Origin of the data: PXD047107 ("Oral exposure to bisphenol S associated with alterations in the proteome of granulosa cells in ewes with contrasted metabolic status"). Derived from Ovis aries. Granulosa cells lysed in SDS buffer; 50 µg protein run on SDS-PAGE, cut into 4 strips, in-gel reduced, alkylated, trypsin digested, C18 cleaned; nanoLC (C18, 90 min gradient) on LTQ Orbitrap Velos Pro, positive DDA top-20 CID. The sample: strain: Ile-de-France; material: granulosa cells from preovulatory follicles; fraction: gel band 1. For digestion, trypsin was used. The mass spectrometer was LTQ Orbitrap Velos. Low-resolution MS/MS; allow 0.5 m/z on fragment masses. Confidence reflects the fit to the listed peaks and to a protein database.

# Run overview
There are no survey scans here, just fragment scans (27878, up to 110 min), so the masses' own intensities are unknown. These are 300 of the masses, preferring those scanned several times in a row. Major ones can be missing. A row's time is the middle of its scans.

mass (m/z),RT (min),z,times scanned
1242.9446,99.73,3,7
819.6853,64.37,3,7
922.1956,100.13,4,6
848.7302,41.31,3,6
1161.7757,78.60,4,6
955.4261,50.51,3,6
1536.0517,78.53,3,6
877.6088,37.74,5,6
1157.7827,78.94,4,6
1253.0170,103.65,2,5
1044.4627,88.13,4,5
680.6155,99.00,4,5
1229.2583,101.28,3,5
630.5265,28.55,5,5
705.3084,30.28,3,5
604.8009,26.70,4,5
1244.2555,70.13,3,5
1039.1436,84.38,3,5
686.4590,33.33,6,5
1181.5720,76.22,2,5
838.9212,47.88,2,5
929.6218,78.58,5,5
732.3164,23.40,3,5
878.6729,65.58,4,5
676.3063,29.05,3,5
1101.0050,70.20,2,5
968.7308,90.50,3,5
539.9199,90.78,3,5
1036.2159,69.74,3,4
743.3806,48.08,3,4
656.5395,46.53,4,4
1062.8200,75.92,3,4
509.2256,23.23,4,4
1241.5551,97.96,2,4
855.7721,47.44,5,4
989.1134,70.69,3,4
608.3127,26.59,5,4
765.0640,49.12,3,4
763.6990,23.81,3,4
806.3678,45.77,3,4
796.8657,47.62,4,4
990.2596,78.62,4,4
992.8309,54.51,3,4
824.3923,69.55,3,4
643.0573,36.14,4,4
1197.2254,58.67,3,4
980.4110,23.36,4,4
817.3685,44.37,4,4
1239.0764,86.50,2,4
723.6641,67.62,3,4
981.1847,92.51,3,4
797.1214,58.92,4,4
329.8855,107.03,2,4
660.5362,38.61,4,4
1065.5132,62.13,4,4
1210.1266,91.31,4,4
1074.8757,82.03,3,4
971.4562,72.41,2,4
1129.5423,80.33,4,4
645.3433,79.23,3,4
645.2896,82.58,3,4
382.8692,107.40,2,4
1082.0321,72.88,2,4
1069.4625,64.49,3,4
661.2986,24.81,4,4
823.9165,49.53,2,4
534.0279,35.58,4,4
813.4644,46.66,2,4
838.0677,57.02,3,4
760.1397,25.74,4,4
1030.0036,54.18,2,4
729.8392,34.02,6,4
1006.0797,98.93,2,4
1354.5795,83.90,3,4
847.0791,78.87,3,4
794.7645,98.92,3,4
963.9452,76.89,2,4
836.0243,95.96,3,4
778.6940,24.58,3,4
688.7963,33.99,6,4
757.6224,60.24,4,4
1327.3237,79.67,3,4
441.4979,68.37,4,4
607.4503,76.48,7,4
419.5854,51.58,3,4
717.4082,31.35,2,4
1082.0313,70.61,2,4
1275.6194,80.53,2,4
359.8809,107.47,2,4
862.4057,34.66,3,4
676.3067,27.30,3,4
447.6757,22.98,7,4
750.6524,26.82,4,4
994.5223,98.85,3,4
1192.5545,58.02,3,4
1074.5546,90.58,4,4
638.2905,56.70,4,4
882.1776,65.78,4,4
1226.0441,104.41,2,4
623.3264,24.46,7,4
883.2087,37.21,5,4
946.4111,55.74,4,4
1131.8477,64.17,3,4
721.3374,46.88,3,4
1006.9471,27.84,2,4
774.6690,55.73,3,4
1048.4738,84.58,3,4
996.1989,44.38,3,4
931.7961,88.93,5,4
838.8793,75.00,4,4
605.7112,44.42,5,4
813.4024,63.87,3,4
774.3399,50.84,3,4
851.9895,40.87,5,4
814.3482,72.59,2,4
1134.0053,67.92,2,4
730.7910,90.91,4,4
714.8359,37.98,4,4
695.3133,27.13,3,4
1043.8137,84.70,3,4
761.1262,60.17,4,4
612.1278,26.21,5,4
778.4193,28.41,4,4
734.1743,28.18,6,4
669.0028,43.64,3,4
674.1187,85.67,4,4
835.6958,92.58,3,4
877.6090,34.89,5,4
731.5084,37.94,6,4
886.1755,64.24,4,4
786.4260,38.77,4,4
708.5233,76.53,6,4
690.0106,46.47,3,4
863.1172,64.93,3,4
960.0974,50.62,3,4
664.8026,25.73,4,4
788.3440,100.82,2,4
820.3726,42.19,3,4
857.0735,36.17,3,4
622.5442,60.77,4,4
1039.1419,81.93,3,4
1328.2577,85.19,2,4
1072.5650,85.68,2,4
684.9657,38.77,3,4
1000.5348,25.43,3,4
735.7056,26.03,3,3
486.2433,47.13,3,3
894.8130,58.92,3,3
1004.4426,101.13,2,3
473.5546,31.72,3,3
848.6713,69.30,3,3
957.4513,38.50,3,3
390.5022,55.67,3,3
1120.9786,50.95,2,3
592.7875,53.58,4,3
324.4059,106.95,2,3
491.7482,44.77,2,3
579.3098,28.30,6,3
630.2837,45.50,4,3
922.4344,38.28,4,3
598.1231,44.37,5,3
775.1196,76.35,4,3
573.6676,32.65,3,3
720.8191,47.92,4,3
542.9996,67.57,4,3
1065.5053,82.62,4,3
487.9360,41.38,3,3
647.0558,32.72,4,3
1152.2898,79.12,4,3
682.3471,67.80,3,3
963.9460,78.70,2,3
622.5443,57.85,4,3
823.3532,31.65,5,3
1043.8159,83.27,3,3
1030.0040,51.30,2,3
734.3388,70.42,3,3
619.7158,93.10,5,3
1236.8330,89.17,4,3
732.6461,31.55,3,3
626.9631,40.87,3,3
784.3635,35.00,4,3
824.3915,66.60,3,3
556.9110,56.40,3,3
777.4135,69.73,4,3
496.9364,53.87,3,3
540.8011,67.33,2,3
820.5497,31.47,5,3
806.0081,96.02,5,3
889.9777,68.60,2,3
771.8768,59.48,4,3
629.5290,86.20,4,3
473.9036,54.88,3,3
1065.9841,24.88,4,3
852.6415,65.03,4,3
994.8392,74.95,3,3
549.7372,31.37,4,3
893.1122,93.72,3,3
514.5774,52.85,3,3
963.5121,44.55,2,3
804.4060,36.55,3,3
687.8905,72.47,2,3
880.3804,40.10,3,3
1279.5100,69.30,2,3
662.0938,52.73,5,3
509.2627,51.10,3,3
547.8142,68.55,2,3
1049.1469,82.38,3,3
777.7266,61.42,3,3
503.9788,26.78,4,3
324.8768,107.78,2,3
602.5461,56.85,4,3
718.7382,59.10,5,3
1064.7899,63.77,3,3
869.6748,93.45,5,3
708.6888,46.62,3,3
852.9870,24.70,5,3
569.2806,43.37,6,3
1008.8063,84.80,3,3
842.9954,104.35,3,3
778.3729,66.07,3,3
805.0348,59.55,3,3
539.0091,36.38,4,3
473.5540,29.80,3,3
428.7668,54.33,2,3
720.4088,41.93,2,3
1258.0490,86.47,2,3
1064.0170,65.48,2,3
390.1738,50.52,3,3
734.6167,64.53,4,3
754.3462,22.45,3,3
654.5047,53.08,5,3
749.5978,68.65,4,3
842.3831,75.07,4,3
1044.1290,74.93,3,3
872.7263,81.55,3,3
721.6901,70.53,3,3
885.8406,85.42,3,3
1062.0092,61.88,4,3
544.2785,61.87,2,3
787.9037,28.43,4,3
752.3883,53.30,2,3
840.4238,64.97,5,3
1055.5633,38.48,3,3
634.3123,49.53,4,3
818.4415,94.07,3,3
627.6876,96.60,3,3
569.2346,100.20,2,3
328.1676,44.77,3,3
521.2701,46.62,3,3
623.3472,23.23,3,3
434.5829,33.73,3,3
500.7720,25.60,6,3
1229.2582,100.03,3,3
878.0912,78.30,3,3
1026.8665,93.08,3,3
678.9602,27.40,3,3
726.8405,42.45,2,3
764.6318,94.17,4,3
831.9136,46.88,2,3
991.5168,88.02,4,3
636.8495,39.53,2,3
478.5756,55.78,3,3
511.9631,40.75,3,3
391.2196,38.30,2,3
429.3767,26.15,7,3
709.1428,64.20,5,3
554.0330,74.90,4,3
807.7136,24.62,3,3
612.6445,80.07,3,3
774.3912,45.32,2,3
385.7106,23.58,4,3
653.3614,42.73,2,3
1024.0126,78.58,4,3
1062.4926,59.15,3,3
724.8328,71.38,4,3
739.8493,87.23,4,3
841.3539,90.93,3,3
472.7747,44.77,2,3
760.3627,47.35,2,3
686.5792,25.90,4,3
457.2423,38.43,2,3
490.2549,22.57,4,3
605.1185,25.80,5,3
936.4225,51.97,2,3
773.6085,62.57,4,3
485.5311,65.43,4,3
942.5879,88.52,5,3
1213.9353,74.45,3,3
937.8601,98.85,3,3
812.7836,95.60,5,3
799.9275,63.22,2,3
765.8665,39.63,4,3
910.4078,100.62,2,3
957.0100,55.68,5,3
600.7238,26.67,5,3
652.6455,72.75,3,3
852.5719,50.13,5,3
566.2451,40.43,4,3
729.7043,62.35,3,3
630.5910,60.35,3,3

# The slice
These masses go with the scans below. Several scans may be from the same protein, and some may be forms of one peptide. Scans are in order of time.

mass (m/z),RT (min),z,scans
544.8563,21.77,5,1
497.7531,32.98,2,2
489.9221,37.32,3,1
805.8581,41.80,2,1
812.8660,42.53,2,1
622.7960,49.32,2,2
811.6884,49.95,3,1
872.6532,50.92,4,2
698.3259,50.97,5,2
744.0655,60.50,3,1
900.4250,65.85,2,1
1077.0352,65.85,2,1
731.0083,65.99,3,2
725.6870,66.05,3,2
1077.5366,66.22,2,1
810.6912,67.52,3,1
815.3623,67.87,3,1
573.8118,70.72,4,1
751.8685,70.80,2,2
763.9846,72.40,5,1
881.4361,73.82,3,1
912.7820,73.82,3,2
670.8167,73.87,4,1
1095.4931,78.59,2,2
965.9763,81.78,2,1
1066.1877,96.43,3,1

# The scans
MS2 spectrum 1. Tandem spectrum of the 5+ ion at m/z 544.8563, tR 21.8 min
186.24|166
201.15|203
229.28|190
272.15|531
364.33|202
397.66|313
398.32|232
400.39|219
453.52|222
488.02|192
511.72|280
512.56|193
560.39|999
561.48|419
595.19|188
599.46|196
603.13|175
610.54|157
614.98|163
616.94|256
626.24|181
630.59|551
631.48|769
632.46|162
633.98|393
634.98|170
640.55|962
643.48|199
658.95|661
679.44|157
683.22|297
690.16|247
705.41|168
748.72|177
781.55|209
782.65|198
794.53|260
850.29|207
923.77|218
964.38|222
Fragment ions: 272.15 y2 +PR, 400.39 y3 +K, 560.39 y4 +C(+57.02), 631.48 y5 +A, 794.53 y6 +Y, 683.22 y11^2+, 186.24 b2 +GK, 599.46 b5 +EM(+15.99)H, 364.33 b6^2+ +K, 610.54 b10^2+, 850.29 b14^2+, 964.38 b16^2+ +VE, 561.48 y4 iso1, 632.46 y5 iso1
Top candidate: GKEM(+15.99)HKEEYAHNEVVEYAC(+57.02)KPR
Estimated probability: 0.98

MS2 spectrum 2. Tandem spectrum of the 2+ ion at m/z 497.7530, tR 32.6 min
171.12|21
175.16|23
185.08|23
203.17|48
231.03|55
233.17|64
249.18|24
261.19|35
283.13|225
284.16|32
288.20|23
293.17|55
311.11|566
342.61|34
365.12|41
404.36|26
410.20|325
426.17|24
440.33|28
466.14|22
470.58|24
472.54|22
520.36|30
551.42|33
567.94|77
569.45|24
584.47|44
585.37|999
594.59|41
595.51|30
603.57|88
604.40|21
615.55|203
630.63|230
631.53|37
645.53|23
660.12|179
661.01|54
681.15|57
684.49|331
Fragment ions: 175.16 y1 +R, 585.37 y5, 684.49 y6 +V, 311.11 b2 +YF, 410.20 b3 +V, 283.13 a2
Top candidate: YFVPPSER
Estimated probability: 0.95

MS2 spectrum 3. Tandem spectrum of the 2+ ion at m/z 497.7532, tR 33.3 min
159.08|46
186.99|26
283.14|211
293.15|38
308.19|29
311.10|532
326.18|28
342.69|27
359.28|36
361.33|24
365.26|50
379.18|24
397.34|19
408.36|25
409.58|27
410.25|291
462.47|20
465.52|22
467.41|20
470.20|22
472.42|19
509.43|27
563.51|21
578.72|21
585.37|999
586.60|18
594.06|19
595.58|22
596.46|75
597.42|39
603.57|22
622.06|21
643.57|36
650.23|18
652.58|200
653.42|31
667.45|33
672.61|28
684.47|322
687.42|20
The same precursor as scan 2. Recurring here: that scan's b2, b3, y5 and y6.
Fragment ions: 585.37 y5, 684.47 y6 +V, 311.10 b2 +YF, 410.25 b3 +V, 470.20 y4-H2O, 667.45 y6-NH3, 283.14 a2
Top candidate: YFVPPSER
Estimated probability: 0.85
Runners-up: something unlisted [0.15]

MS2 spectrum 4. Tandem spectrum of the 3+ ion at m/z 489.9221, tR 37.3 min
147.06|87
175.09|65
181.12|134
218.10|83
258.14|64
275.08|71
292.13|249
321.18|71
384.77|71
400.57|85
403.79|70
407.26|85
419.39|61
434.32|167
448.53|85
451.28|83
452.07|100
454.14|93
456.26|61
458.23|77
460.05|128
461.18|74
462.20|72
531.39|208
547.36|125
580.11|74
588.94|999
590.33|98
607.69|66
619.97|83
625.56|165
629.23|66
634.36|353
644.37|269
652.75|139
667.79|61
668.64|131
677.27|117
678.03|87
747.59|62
Fragment ions: 147.06 y1 +K, 321.18 y2 +C(+71.04), 434.32 y3 +L, 547.36 y4 +I, 634.36 y5 +S, 747.59 y6 +I, 531.39 y9^2+ +GEK, 588.94 y10^2+ +D, 292.13 b2 +YQ, 407.26 b3 +D, 275.08 b2-NH3
Top candidate: YQDGEKISILC(+71.04)K
Estimated probability: 0.75
Runners-up: something unlisted [0.25]

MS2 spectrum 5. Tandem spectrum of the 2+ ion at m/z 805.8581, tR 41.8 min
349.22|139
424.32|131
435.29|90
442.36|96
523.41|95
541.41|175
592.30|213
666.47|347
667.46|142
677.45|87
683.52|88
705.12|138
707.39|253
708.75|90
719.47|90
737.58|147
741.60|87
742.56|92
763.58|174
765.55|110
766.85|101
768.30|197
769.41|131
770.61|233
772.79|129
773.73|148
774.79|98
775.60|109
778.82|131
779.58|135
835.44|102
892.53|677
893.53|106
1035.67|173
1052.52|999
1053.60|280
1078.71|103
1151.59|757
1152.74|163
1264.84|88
Fragment ions: 349.22 y3 +SDK, 592.30 y5 +GW, 707.39 y6 +D, 835.44 y7 +Q, 892.53 y8 +G, 1052.52 y9 +C(+57.02), 1151.59 y10 +V, 705.12 y13^2+ +GSI, 719.47 b7, 442.36 b5-H2O, 541.41 b6-H2O, 893.53 y8 iso1, 1053.60 y9 iso1, 1152.74 y10 iso1
Top candidate: TTGSIVC(+57.02)GQDGWSDK
Estimated probability: 0.99

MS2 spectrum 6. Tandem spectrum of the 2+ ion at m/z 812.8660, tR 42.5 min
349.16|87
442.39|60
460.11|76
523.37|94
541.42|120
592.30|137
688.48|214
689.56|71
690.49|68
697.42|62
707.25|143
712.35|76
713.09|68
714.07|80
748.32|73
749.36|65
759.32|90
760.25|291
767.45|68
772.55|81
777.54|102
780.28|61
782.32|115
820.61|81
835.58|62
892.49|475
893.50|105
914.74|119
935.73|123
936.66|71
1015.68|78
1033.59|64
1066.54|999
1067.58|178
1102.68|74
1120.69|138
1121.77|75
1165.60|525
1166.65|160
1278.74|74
Relative to scan 5, the neutral mass is about 14.02 Da heavier. The peaks in common include that scan's y3, y5, y6, y7 and y8. Shifted by that mass: that scan's y9 to 1066.54, y10 to 1165.60.
Fragment ions: 349.16 y3 +SDK, 592.30 y5 +GW, 707.25 y6 +D, 835.58 y7 +Q, 892.49 y8 +G, 1066.54 y9 +C(+71.04), 1165.60 y10 +V, 1278.74 y11 +I, 460.11 b5, 1033.59 b10, 442.39 b5-H2O, 541.42 b6-H2O, 772.55 b8-H2O, 893.50 y8 iso1, 1067.58 y9 iso1, 1166.65 y10 iso1
Top candidate: TTGSIVC(+71.04)GQDGWSDK
Estimated probability: 0.90

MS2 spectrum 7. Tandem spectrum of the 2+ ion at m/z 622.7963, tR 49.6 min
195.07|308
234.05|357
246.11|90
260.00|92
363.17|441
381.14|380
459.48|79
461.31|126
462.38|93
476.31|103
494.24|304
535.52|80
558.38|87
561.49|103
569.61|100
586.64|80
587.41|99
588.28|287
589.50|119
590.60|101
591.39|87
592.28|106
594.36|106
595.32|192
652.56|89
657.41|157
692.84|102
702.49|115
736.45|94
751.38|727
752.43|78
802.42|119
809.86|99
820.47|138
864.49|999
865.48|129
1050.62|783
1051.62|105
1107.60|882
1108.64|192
Fragment ions: 588.28 y4, 751.38 y5 +Y, 864.49 y6 +L, 1050.62 y7 +W, 1107.60 y8 +G, 195.07 b2 +HG, 381.14 b3 +W, 494.24 b4 +L, 657.41 b5 +Y, 820.47 b6 +Y, 363.17 b3-H2O, 476.31 b4-H2O, 802.42 b6-H2O, 752.43 y5 iso1, 865.48 y6 iso1, 1051.62 y7 iso1, 1108.64 y8 iso1
Top candidate: HGWLYYSYR
Estimated probability: 0.99

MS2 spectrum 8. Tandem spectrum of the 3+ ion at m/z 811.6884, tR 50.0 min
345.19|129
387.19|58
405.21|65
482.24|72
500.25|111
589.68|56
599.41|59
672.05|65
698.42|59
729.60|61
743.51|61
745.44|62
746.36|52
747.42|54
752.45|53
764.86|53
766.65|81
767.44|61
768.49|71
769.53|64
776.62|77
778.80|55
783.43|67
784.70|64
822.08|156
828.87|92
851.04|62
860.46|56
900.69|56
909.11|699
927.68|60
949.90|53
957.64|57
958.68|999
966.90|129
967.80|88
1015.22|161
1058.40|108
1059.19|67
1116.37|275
Fragment ions: 698.42 y5, 672.05 y11^2+, 729.60 y12^2+ +D, 822.08 y14^2+ +GQ, 909.11 y15^2+ +C(+71.04), 958.68 y16^2+ +V, 1015.22 y17^2+ +I, 1058.40 y18^2+ +S, 1116.37 y19^2+ +D, 405.21 b4, 387.19 b4-H2O, 500.25 b5-H2O
Top candidate: TTDSIVC(+71.04)GQDGWSDKAAC(+57.02)YER
Estimated probability: 0.70
Runners-up: something unlisted [0.30]

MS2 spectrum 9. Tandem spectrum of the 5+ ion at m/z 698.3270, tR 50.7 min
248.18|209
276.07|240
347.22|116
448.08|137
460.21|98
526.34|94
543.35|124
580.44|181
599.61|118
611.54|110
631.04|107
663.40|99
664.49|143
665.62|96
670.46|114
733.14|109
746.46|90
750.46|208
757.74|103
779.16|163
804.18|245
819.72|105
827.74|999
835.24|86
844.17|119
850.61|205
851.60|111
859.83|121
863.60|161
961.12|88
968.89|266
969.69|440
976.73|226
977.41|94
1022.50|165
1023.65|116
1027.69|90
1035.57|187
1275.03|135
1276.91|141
Fragment ions: 664.49 y5, 850.61 y7 +SV, 1022.50 y9 +GD, 580.44 y10^2+ +H, 779.16 y13^2+ +PYH, 827.74 y14^2+ +P, 968.89 y17^2+ +PSV, 976.73 y26^3+, 276.07 b2 +TC(+71.04), 448.08 b4 +GD, 746.46 y6-NH3, 543.35 b5-H2O, 248.18 a2, 851.60 y7 iso1, 1023.65 y9 iso1
Top candidate: TC(+71.04)GDIPDLDHGDIKPSVPPYHHGDSVELSC(+57.02)R
Estimated probability: 0.40
Runners-up: something unlisted [0.60]

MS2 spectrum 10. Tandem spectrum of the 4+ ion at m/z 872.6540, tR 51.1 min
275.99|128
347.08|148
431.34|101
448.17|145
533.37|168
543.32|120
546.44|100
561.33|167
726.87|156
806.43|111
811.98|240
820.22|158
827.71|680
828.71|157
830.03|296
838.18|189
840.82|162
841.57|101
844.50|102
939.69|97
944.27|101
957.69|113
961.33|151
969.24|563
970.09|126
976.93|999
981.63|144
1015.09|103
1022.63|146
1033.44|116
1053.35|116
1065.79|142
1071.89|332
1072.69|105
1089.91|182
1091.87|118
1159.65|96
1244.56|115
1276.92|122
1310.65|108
Fragment ions: 1022.63 y9, 1159.65 y10 +H, 827.71 y14^2+, 969.24 y17^2+ +PSV, 1033.44 y18^2+ +K, 1089.91 y19^2+ +I, 726.87 y19^3+, 1244.56 y22^2+ +HGD, 830.03 y22^3+, 944.27 y25^3+ +DLD, 976.93 y26^3+ +P, 1071.89 y29^3+ +GDI, 275.99 b2 +TC(+71.04), 448.17 b4 +GD, 561.33 b5 +I, 1310.65 b12, 1015.09 b19^2+, 543.32 b5-H2O, 957.69 b18-H2O^2+, 533.37 a5
Top candidate: TC(+71.04)GDIPDLDHGDIKPSVPPYHHGDSVELSC(+57.02)R
Estimated probability: 0.40
Runners-up: something unlisted [0.60]

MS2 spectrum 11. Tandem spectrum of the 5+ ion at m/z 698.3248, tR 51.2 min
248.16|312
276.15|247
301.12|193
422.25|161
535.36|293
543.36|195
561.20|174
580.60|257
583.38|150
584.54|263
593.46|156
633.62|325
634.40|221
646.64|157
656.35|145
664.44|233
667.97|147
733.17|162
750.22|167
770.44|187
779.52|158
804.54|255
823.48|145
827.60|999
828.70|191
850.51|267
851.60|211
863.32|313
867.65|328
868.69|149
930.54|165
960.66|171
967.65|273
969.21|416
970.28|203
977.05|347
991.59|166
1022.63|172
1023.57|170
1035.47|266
Fragment ions: 422.25 y3 +SC(+57.02)R, 535.36 y4 +L, 664.44 y5 +E, 850.51 y7 +SV, 1022.63 y9 +GD, 580.60 y10^2+ +H, 827.60 y14^2+, 969.21 y17^2+ +PSV, 646.64 y17^3+, 276.15 b2 +TC(+71.04), 543.36 b5-H2O, 248.16 a2
Top candidate: TC(+71.04)GDIPDLDHGDIKPSVPPYHHGDSVELSC(+57.02)R
Estimated probability: 0.40
Runners-up: something unlisted [0.60]

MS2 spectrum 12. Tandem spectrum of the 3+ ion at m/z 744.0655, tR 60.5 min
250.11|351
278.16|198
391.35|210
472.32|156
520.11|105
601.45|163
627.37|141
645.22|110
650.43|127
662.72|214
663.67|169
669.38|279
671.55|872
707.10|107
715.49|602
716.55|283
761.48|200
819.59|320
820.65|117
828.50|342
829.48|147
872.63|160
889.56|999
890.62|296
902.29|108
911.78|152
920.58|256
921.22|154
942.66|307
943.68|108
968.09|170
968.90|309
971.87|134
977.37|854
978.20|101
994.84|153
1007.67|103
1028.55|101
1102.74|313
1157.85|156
Fragment ions: 472.32 y4, 601.45 y5 +E, 715.49 y6 +N, 828.50 y7 +I, 942.66 y8 +N, 1157.85 y11 +GGT, 671.55 y13^2+ +PS, 920.58 y17^2+, 977.37 y18^2+ +I, 278.16 b2 +NY, 391.35 b3 +I, 761.48 b6 +EKI, 889.56 b7 +Q, 645.22 b12^2+, 1028.55 b19^2+, 911.78 y17-H2O^2+, 968.09 y18-H2O^2+, 872.63 b7-NH3, 250.11 a2, 716.55 y6 iso1, 829.48 y7 iso1, 890.62 b7 iso1, 943.68 y8 iso1
Top candidate: NYIEKIQPSGGTNINEALLR
Estimated probability: 0.99

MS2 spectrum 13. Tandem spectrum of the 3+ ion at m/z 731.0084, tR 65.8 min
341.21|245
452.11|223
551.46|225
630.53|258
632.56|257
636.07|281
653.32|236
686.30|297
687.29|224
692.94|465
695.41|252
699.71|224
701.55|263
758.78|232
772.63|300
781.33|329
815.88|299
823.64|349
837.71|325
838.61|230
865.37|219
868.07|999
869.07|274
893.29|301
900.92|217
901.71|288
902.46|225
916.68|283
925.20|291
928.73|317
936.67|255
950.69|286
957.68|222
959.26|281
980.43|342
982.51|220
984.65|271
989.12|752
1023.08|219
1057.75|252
Fragment ions: 630.53 y5, 928.73 y8 +NAI, 989.12 y17^2+, 632.56 b11^2+, 781.33 b14^2+ +NAI, 959.26 b17^2+ +IQN, 1023.08 b18^2+ +Q, 893.29 b16-H2O^2+, 772.63 b7 or b14-H2O^2+
Top candidate: DVSC(+57.02)VNPPQVENAIIQNQK + a calcium ion in place of two protons (+37.947 Da) (site open)
Estimated probability: 0.40
Runners-up: something unlisted [0.60]

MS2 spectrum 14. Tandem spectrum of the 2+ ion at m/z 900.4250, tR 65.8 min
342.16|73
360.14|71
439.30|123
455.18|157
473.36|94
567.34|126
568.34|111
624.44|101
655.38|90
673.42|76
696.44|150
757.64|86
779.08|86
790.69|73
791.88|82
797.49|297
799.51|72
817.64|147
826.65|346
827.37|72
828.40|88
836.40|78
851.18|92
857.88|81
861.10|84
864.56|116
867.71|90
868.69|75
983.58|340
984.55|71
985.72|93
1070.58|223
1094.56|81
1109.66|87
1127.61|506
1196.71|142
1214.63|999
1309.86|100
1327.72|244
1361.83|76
Fragment ions: 439.30 y3 +TYR, 567.34 y4 +Q, 696.44 y5 +E, 797.49 y6 +T, 983.58 y7 +W, 1070.58 y8 +S, 1127.61 y9 +G, 1214.63 y10 +S, 1327.72 y11 +L, 360.14 b3 +ETE, 473.36 b4 +I, 673.42 b6 +LS, 1361.83 b12, 1109.66 y9-H2O, 1196.71 y10-H2O, 342.16 b3-H2O, 455.18 b4-H2O, 655.38 b6-H2O, 799.51 b8-H2O, 984.55 y7 iso1
Top candidate: ETEILSGSWTEQTYR
Estimated probability: 0.99

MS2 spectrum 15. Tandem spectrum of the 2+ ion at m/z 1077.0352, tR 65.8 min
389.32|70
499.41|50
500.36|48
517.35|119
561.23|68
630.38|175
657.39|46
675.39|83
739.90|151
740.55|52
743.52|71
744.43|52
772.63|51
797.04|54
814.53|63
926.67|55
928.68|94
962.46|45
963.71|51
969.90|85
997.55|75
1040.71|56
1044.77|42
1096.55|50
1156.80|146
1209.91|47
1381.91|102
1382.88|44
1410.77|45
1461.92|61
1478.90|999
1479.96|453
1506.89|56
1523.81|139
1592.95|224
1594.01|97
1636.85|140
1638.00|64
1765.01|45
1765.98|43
Fragment ions: 389.32 y3 +NQK, 517.35 y4 +Q, 630.38 y5 +I, 743.52 y6 +I, 814.53 y7 +A, 928.68 y8 +N, 1156.80 y10 +VE, 1381.91 y12 +PQ, 1478.90 y13 +P, 739.90 y13^2+, 1592.95 y14 +N, 797.04 y14^2+, 926.67 y16^2+ +C(+57.02)V, 969.90 y17^2+ +S, 561.23 b5, 675.39 b6 +N, 997.55 b9 +PPQ, 1096.55 b10 +V, 1410.77 b13 +ENA, 1523.81 b14 +I, 1636.85 b15 +I, 1765.01 b16 +Q, 499.41 y4-H2O, 1040.71 y9-NH3, 1461.92 y13-NH3, 657.39 b6-H2O, 1506.89 b14-NH3, 1382.88 y12 iso1, 1479.96 y13 iso1, 1594.01 y14 iso1, 1638.00 b15 iso1, 1765.98 b16 iso1
Top candidate: DVSC(+57.02)VNPPQVENAIIQNQK
Estimated probability: 0.99

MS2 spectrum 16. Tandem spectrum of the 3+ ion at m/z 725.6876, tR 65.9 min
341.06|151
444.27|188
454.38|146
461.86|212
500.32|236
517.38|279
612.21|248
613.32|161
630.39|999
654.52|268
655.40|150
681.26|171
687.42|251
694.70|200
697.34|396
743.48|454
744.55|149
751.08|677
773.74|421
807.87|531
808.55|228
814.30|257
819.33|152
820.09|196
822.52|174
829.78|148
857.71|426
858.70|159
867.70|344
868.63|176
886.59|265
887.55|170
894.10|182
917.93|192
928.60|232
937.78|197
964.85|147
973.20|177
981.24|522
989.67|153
Relative to scan 15, the neutral mass is about 21.99 Da heavier. Shared peaks include scan 15's y4, y5, y6 and y8. Shifted by that mass, divided by the ion's charge: scan 15's y13^2+ to 751.08, y14^2+ to 807.87, y16^2+ to 937.78, y17^2+ to 981.24.
Fragment ions: 517.38 y4, 630.39 y5 +I, 743.48 y6 +I, 928.60 y8 +NA, 751.08 y13^2+, 807.87 y14^2+ +N, 857.71 y15^2+ +V, 937.78 y16^2+ +C(+57.02), 981.24 y17^2+ +S, 681.26 b12^2+, 773.74 b14^2+ +AI, 829.78 b15^2+ +I, 894.10 b16^2+ +Q, 500.32 y4-NH3, 444.27 b4-H2O, 744.55 y6 iso1
Top candidate: DVSC(+57.02)VNPPQVENAIIQNQK and a sodium ion in place of a proton (+21.982 Da), position not fixed by the fragments
Estimated probability: 0.90

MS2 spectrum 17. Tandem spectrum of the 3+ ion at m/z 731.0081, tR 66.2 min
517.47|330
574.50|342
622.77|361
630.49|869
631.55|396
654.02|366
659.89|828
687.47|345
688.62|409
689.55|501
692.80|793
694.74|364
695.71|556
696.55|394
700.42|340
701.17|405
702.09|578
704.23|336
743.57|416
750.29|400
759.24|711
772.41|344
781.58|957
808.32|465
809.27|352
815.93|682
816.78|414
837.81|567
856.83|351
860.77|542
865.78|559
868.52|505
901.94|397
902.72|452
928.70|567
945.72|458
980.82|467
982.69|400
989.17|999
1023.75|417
Compared with scan 15, this peptide measures about 37.95 Da heavier. Shared peaks include that scan's y4, y5, y6 and y8. Shifted by that mass, divided by the ion's charge: that scan's y13^2+ to 759.24, y14^2+ to 815.93, y16^2+ to 945.72, y17^2+ to 989.17.
Fragment ions: 517.47 y4, 630.49 y5 +I, 743.57 y6 +I, 928.70 y8 +NA, 759.24 y13^2+, 815.93 y14^2+ +N, 865.78 y15^2+ +V, 945.72 y16^2+ +C(+57.02), 989.17 y17^2+ +S, 772.41 b7, 689.55 b12^2+, 781.58 b14^2+ +AI, 901.94 b16^2+ +IQ, 631.55 y5 iso1
Top candidate: DVSC(+57.02)VNPPQVENAIIQNQK and a calcium ion in place of two protons (+37.947 Da), position not fixed by the fragments
Estimated probability: 0.90

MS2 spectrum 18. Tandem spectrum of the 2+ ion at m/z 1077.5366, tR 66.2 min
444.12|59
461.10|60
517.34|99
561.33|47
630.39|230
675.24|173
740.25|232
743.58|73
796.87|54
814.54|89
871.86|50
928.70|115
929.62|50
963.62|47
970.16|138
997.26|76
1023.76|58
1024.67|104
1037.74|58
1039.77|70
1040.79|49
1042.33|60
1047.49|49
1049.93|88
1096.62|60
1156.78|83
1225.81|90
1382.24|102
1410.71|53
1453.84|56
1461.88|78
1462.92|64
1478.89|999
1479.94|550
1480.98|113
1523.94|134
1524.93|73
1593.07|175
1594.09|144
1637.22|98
Fragment ions: 517.34 y4, 630.39 y5 +I, 743.58 y6 +I, 814.54 y7 +A, 928.70 y8 +N, 1156.78 y10 +VE, 1478.89 y13 +PPQ, 740.25 y13^2+, 1593.07 y14 +N, 970.16 y17^2+ +SC(+57.02)V, 561.33 b5, 675.24 b6 +N, 1096.62 b10, 1225.81 b11 +E, 1410.71 b13 +NA, 1523.94 b14 +I, 1637.22 b15 +I, 1039.77 y9-H2O, 1461.88 y13-NH3, 444.12 b4-H2O, 929.62 y8 iso1, 1462.92 y13-NH3 iso1, 1479.94 y13 iso1, 1524.93 b14 iso1, 1594.09 y14 iso1
Top candidate: DVSC(+57.02)VNPPQVENAIIQNQK at M+1
Estimated probability: 0.99

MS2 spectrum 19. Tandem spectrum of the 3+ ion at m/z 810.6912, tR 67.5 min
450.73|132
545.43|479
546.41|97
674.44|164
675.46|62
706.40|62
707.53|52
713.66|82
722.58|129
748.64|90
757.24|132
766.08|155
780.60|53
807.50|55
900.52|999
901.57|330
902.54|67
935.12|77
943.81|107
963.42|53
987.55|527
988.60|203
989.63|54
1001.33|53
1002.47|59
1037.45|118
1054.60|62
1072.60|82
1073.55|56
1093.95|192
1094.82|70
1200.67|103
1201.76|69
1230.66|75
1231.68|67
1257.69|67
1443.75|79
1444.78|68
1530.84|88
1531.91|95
Fragment ions: 545.43 y4, 674.44 y5 +E, 987.55 y8 +SPE, 1230.66 y10 +GW, 1072.60 b9, 1200.67 b10 +Q, 1257.69 b11 +G, 1443.75 b12 +W, 722.58 b12^2+, 943.81 b16^2+, 706.40 y12-H2O^2+, 1054.60 b9-H2O, 713.66 b12-H2O^2+, 450.73 b7^2+ or y7^2+, 757.24 b13-H2O^2+ or y13-H2O^2+, 766.08 y13^2+ or b13^2+, 900.52 y7 or b7, 1530.84 y13 or b13, 546.41 y4 iso1, 675.46 y5 iso1, 988.60 y8 iso1, 1073.55 b9 iso1, 1201.76 b10 iso1, 1231.68 y10 iso1, 1444.78 b12 iso1
Top candidate: SWDHLTC(+57.02)TAQGWSPEEPC(+57.02)LR
Estimated probability: 0.90

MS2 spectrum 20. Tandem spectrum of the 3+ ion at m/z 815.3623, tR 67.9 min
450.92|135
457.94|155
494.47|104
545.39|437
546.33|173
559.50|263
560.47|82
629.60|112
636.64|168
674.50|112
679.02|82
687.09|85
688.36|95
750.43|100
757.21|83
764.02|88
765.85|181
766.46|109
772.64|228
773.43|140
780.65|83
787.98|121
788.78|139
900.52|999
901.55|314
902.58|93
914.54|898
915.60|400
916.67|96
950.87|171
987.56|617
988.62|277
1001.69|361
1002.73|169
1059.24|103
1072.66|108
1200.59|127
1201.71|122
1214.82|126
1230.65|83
Fragment ions: 545.39 y4, 688.36 y5 +E(+14.02), 914.54 y7 +PE, 457.94 y7^2+, 1001.69 y8 +S, 687.09 y11^2+ +QGW, 900.52 b7, 450.92 b7^2+, 1072.66 b9 +TA, 1200.59 b10 +Q, 629.60 b11^2+ +G, 765.85 b13^2+ +WS, 764.02 y13-H2O^2+, 546.33 y4 iso1, 901.55 b7 iso1, 915.60 y7 iso1, 1002.73 y8 iso1
Top candidate: SWDHLTC(+57.02)TAQGWSPEE(+14.02)PC(+57.02)LR
Estimated probability: 0.15
Runners-up: SWD(+14.02)HLTC(+57.02)TAQGWSPEEPC(+57.02)LR [0.15]; SWDHLTC(+57.02)TAQGWSPE(+14.02)EPC(+57.02)LR [0.10]; something unlisted [0.60]
These differ only in where the modification sits.

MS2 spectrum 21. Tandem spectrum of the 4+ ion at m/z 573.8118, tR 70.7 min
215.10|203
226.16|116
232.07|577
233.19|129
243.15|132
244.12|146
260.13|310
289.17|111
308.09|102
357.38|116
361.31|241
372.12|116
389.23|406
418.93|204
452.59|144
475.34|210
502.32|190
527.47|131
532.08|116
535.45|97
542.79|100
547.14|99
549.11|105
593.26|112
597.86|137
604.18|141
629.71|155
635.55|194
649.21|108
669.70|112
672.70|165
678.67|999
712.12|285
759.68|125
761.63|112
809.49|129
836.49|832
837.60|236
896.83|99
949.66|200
Fragment ions: 244.12 y2 +PK, 357.38 y3 +L, 527.47 y5 +AV, 836.49 y8 +N(+0.98)GH, 418.93 y8^2+, 949.66 y9 +L, 475.34 y9^2+, 532.08 y10^2+ +I, 678.67 y13^2+ +PPV, 260.13 b2 +C(+57.02)V, 389.23 b3 +E, 502.32 b4 +I, 809.49 b6 +FC(+57.02), 232.07 a2, 361.31 y7^2+ or a3, 837.60 y8 iso1
Top candidate: C(+57.02)VEIFC(+57.02)KPPVILN(+0.98)GHAVLPK
Estimated probability: 0.98

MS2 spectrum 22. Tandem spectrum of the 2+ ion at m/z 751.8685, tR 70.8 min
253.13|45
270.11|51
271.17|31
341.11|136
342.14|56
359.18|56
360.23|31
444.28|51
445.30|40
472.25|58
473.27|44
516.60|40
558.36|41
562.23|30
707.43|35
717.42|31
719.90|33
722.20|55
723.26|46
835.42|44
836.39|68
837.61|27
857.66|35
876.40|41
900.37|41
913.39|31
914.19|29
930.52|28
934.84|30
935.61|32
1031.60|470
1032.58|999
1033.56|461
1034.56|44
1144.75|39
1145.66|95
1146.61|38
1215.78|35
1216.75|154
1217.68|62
Fragment ions: 562.23 y4, 835.42 y6 +C(+57.02)I, 1031.60 y8 +PV, 1144.75 y9 +L, 1215.78 y10 +A, 359.18 b3 +WTA, 472.25 b4 +L, 270.11 b2-H2O, 341.11 b3-H2O, 444.28 a4
Top candidate: WTALPVC(+57.02)IEEER
Estimated probability: 0.99

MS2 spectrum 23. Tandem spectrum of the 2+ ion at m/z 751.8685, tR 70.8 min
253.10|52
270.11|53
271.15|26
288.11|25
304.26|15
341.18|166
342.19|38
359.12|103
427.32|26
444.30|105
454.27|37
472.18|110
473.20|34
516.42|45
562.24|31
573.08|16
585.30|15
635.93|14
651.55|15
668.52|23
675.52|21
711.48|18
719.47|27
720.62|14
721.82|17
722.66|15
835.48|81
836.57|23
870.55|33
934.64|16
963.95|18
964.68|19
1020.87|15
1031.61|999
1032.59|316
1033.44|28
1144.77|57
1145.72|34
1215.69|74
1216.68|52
Same precursor as scan 22 and at about the same time. Recurring here: that scan's b3, b4, y4, y6, y8, y9 and y10.
Fragment ions: 304.26 y2 +ER, 562.24 y4 +EE, 675.52 y5 +I, 835.48 y6 +C(+57.02), 1031.61 y8 +PV, 516.42 y8^2+, 1144.77 y9 +L, 1215.69 y10 +A, 288.11 b2 +WT, 359.12 b3 +A, 472.18 b4 +L, 668.52 b6 +PV, 270.11 b2-H2O, 341.18 b3-H2O, 454.27 b4-H2O, 444.30 a4, 473.20 b4 iso1, 836.57 y6 iso1, 1032.59 y8 iso1, 1145.72 y9 iso1, 1216.68 y10 iso1
Top candidate: WTALPVC(+57.02)IEEER
Estimated probability: 0.99

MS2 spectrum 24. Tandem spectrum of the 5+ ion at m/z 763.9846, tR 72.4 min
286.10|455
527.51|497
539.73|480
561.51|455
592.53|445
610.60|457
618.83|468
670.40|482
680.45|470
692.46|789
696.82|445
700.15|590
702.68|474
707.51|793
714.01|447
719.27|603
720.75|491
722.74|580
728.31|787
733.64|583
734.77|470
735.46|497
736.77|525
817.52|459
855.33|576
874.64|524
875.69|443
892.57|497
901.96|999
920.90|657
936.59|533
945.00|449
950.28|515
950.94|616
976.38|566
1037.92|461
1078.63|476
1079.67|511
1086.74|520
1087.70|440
Fragment ions: nothing assigned
Top candidate: not identified

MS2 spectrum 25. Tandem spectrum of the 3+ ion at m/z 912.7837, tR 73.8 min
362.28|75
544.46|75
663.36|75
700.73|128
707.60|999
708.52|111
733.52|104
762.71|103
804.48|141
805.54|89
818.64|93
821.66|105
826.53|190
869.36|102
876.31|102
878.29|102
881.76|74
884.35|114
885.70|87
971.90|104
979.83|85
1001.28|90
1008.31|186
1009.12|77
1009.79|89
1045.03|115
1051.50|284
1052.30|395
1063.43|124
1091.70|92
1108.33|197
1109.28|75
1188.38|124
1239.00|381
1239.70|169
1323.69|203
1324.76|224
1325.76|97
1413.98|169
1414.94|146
Fragment ions: 733.52 y6, 804.48 y7 +A, 1091.70 y9 +C(+71.04)I, 1413.98 y12 +PPQ, 707.60 y12^2+, 979.83 y16^2+, 1008.31 y17^2+ +G, 1051.50 y18^2+ +S, 1108.33 y19^2+ +I, 1188.38 y20^2+ +C(+57.02), 1239.00 y21^2+ +T, 826.53 y21^3+, 362.28 b3 +FIT, 1323.69 b11, 762.71 y13-H2O^2+, 805.54 y7 iso1, 1414.94 y12 iso1
Top candidate: FITC(+57.02)ISGEWTQPPQC(+71.04)IATDELKK
Estimated probability: 0.70
Runners-up: something unlisted [0.30]

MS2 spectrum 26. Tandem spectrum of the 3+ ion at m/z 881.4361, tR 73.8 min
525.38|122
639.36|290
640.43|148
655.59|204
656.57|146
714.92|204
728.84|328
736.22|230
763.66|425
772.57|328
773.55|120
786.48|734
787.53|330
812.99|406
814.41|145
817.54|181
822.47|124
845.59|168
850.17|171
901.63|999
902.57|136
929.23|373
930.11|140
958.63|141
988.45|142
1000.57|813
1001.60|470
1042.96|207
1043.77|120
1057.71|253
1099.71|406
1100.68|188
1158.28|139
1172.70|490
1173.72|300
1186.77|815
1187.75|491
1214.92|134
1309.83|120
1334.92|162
Fragment ions: 525.38 y4, 639.36 y5 +N, 786.48 y6 +F, 901.63 y7 +D, 1000.57 y8 +V, 1099.71 y9 +V, 1186.77 y10 +S, 736.22 y12^2+ +HF, 1042.96 y17^2+, 1158.28 y19^2+ +DD, 1214.92 y20^2+ +L, 1057.71 b9, 1172.70 b10 +D, 1309.83 b11 +H, 655.59 b11^2+, 728.84 b12^2+ +F, 772.57 b13^2+ +S, 929.23 b16^2+ +VVD, 763.66 b13-H2O^2+, 812.99 b14-H2O^2+, 640.43 y5 iso1, 787.53 y6 iso1, 902.57 y7 iso1, 1001.60 y8 iso1, 1173.72 b10 iso1, 1187.75 y10 iso1
Top candidate: TILDDLRTEDHFSVVDFNHNVR
Estimated probability: 0.99

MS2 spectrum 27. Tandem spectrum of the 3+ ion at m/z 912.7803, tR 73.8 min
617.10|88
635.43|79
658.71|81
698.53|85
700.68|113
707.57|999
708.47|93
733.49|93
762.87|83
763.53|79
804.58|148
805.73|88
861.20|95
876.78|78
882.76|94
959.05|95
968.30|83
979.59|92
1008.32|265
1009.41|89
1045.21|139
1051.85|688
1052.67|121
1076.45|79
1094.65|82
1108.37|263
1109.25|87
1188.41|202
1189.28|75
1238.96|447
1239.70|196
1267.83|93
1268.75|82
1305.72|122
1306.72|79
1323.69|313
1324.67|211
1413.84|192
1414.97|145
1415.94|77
Fragment ions: 733.49 y6, 804.58 y7 +A, 1413.84 y12, 707.57 y12^2+, 979.59 y16^2+, 1008.32 y17^2+ +G, 1051.85 y18^2+ +S, 1108.37 y19^2+ +I, 1188.41 y20^2+ +C(+57.02), 1238.96 y21^2+ +T, 635.43 b5, 1094.65 b9, 1323.69 b11 +TQ, 698.53 y12-H2O^2+, 1076.45 b9-H2O, 1305.72 b11-H2O, 805.73 y7 iso1, 1306.72 b11-H2O iso1, 1324.67 b11 iso1, 1414.97 y12 iso1
Top candidate: FITC(+57.02)ISGEWTQPPQC(+71.04)IATDELKK
Estimated probability: 0.70
Runners-up: something unlisted [0.30]

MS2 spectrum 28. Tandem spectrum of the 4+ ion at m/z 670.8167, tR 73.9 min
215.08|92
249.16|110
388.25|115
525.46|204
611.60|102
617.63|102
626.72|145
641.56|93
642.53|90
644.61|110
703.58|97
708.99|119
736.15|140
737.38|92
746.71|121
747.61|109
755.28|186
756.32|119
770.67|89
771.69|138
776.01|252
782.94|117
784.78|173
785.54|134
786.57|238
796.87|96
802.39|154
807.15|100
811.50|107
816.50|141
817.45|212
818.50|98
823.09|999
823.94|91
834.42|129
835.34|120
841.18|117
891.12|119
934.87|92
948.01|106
Fragment ions: 388.25 y3 +NVR, 525.46 y4 +H, 786.57 y6 +FN, 736.15 y12^2+, 823.09 y20^3+, 215.08 b2 +TI, 841.18 b14^2+, 948.01 b16^2+ +VD
Top candidate: TILDDLRTEDHFSVVDFNHNVR with a calcium ion in place of two protons (+37.947 Da) (unlocalised)
Estimated probability: 0.40
Runners-up: something unlisted [0.60]

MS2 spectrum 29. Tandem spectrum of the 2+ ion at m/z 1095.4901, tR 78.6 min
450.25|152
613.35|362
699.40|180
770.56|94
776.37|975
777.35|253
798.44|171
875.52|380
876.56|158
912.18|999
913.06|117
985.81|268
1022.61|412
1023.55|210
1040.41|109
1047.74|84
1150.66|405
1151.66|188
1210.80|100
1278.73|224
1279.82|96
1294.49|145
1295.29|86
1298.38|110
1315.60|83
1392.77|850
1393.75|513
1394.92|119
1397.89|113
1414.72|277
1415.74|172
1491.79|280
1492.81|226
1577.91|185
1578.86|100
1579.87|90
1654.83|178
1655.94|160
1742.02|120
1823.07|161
Fragment ions: 450.25 y3 +C(+57.02)DR, 613.35 y4 +Y, 776.37 y5 +Y, 875.52 y6 +V, 1022.61 y7 +F, 1150.66 y8 +Q, 1278.73 y9 +Q, 1392.77 y10 +N, 1491.79 y11 +V, 1654.83 y12 +Y, 1823.07 y14 +PA, 912.18 y14^2+, 985.81 y15^2+ +F, 699.40 b6, 798.44 b7 +V, 1040.41 b9 +NQ, 1315.60 b11 +QF, 1414.72 b12 +V, 1577.91 b13 +Y, 1397.89 b12-NH3, 770.56 a7, 777.35 y5 iso1, 876.56 y6 iso1, 1279.82 y9 iso1, 1393.75 y10 iso1, 1415.74 b12 iso1, 1492.81 y11 iso1, 1578.86 b13 iso1, 1655.94 y12 iso1
Top candidate: GYFPAYVNQQFVYYC(+57.02)DR
Estimated probability: 0.99

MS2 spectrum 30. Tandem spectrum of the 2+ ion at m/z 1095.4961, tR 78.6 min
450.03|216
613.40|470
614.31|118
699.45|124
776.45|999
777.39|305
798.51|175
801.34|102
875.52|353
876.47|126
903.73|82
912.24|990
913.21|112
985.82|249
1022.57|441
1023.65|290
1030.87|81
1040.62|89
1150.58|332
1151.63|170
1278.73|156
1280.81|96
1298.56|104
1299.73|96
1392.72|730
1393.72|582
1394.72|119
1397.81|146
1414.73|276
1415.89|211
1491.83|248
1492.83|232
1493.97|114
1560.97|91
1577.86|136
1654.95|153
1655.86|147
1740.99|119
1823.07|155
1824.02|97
Same precursor as scan 29 and at about the same time. Shared peaks include scan 29's y8, y9, y10, y11, y12, y14, y14^2+ and y15^2+.
Fragment ions: 613.40 y4, 776.45 y5 +Y, 875.52 y6 +V, 1022.57 y7 +F, 1150.58 y8 +Q, 1278.73 y9 +Q, 1392.72 y10 +N, 1491.83 y11 +V, 1654.95 y12 +Y, 1823.07 y14 +PA, 912.24 y14^2+, 985.82 y15^2+ +F, 699.45 b6, 798.51 b7 +V, 1040.62 b9 +NQ, 1414.73 b12 +QFV, 1577.86 b13 +Y, 1740.99 b14 +Y, 1397.81 b12-NH3, 614.31 y4 iso1, 777.39 y5 iso1, 876.47 y6 iso1, 1023.65 y7 iso1, 1393.72 y10 iso1, 1415.89 b12 iso1, 1492.83 y11 iso1, 1655.86 y12 iso1, 1824.02 y14 iso1
Top candidate: GYFPAYVNQQFVYYC(+57.02)DR
Estimated probability: 0.99

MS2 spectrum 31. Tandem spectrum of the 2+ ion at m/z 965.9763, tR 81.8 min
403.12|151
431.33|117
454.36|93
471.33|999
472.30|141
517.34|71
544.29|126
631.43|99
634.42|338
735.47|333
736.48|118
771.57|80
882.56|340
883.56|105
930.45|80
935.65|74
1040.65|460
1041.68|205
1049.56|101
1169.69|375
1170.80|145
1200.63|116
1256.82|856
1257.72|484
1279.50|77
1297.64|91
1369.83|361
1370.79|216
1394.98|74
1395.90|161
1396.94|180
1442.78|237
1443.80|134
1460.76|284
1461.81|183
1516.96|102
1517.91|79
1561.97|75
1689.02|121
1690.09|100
Fragment ions: 471.33 y4, 634.42 y5 +Y, 735.47 y6 +T, 882.56 y7 +F, 1040.65 y9 +SA, 1169.69 y10 +E, 1256.82 y11 +S, 1369.83 y12 +L, 1516.96 y13 +F, 1689.02 y15 +N(+0.98)G, 1049.56 b10, 1297.64 b12 +FT, 1460.76 b13 +Y, 454.36 y4-NH3, 935.65 y8-H2O, 544.29 b5-H2O, 1279.50 b12-H2O, 1442.78 b13-H2O, 472.30 y4 iso1, 736.48 y6 iso1, 883.56 y7 iso1, 1041.68 y9 iso1, 1170.80 y10 iso1, 1257.72 y11 iso1, 1370.79 y12 iso1, 1443.80 b13-H2O iso1, 1461.81 b13 iso1, 1517.91 y13 iso1, 1690.09 y15 iso1
Top candidate: IEN(+0.98)GFLSESAFTYPLNK
Estimated probability: 0.85
Runners-up: something unlisted [0.15]

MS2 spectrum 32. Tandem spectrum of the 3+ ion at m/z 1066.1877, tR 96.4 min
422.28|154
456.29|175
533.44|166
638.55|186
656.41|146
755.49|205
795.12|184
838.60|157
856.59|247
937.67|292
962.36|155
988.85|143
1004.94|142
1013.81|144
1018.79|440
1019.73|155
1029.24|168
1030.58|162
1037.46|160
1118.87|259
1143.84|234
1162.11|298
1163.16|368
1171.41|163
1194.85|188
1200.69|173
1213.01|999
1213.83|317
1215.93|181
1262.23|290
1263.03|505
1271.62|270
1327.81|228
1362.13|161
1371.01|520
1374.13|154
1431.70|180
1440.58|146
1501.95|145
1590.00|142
Fragment ions: 1501.95 y13, 795.12 y14^2+ +S, 1018.79 y18^2+, 1118.87 y20^2+ +TV, 1162.11 y21^2+ +S, 1213.01 y22^2+ +T, 1262.23 y23^2+ +V, 1362.13 b26^2+, 456.29 y4-H2O, 656.41 b7-H2O, 755.49 b15^2+ or b8-H2O
Top candidate: EGIGTSEVTSTVYNAVSEGTHFLETIETPK
Estimated probability: 0.90

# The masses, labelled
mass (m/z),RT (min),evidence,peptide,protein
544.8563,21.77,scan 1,GKEM(+15.99)HKEEYAHNEVVEYAC(+57.02)KPR,Sushi domain-containing protein (A0A836A4R9)
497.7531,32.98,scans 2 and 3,YFVPPSER,Sushi domain-containing protein (A0A836A4R9)
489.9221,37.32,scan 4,YQDGEKISILC(+71.04)K (uncertain),"Sushi domain-containing protein (A0A836A4R9), if the peptide is right"
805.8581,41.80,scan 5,TTGSIVC(+57.02)GQDGWSDK,a variant or close relative of Sushi domain-containing protein (A0A836A4R9)
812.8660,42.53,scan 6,TTGSIVC(+71.04)GQDGWSDK,a variant or close relative of Sushi domain-containing protein (A0A836A4R9)
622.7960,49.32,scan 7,HGWLYYSYR,Sushi domain-containing protein (A0A836A4R9)
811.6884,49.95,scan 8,TTDSIVC(+71.04)GQDGWSDKAAC(+57.02)YER (uncertain),"Sushi domain-containing protein (A0A836A4R9), if the peptide is right"
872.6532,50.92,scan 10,TC(+71.04)GDIPDLDHGDIKPSVPPYHHGDSVELSC(+57.02)R (only a guess),"Sushi domain-containing protein (A0A836A4R9), if the peptide is right"
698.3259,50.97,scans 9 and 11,TC(+71.04)GDIPDLDHGDIKPSVPPYHHGDSVELSC(+57.02)R (only a guess),"Sushi domain-containing protein (A0A836A4R9), if the peptide is right"
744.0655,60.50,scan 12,NYIEKIQPSGGTNINEALLR,ITIH2
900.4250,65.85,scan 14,ETEILSGSWTEQTYR,Sushi domain-containing protein (A0A836A4R9)
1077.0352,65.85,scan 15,DVSC(+57.02)VNPPQVENAIIQNQK,Sushi domain-containing protein (A0A836A4R9)
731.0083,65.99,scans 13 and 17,"DVSC(+57.02)VNPPQVENAIIQNQK, carrying a calcium ion in place of two protons (+37.947 Da) at an undetermined site",Sushi domain-containing protein (A0A836A4R9)
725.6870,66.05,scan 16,DVSC(+57.02)VNPPQVENAIIQNQK with a sodium ion in place of a proton (+21.982 Da) (unlocalised),Sushi domain-containing protein (A0A836A4R9)
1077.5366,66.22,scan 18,DVSC(+57.02)VNPPQVENAIIQNQK at M+1,Sushi domain-containing protein (A0A836A4R9)
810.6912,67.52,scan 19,SWDHLTC(+57.02)TAQGWSPEEPC(+57.02)LR,Sushi domain-containing protein (A0A836A4R9)
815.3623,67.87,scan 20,SWDHLTC(+57.02)TAQGWSPEE(+14.02)PC(+57.02)LR (only a guess),"Sushi domain-containing protein (A0A836A4R9), if the peptide is right"
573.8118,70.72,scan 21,C(+57.02)VEIFC(+57.02)KPPVILN(+0.98)GHAVLPK,Sushi domain-containing protein (A0A836A4R9)
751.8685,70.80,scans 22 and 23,WTALPVC(+57.02)IEEER,Sushi domain-containing protein (A0A836A4R9)
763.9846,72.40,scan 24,unassigned,-
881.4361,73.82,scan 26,TILDDLRTEDHFSVVDFNHNVR,ITIH2
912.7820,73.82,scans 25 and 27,FITC(+57.02)ISGEWTQPPQC(+71.04)IATDELKK (uncertain),"Sushi domain-containing protein (A0A836A4R9), if the peptide is right"
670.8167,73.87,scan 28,TILDDLRTEDHFSVVDFNHNVR with a calcium ion in place of two protons (+37.947 Da); the site is not settled (only a guess),"ITIH2, if the peptide is right"
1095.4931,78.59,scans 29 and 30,GYFPAYVNQQFVYYC(+57.02)DR,Sushi domain-containing protein (A0A836A4R9)
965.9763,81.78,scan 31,IEN(+0.98)GFLSESAFTYPLNK,Sushi domain-containing protein (A0A836A4R9)
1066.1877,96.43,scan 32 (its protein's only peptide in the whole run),EGIGTSEVTSTVYNAVSEGTHFLETIETPK,SLC39A6 (rests on one peptide)

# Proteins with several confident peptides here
- Scans 1, 2, 3, 5, 6, 7, 14, 15, 16, 17, 18, 19, 21, 22, 23, 29, 30 and 31: 11 peptides of Sushi domain-containing protein (JEQ12_003536, A0A836A4R9) or of its close relatives. Scans 4, 8, 9, 10, 11, 13, 20, 25 and 27 may belong here too.
- Scans 12 and 26: 2 peptides of Inter-alpha-trypsin inhibitor heavy chain 2 (ITIH2, A0AC11AWL6). These scans cover residues 392-413 and 432-451 of its 1003 residues. Scan 28 may belong here too.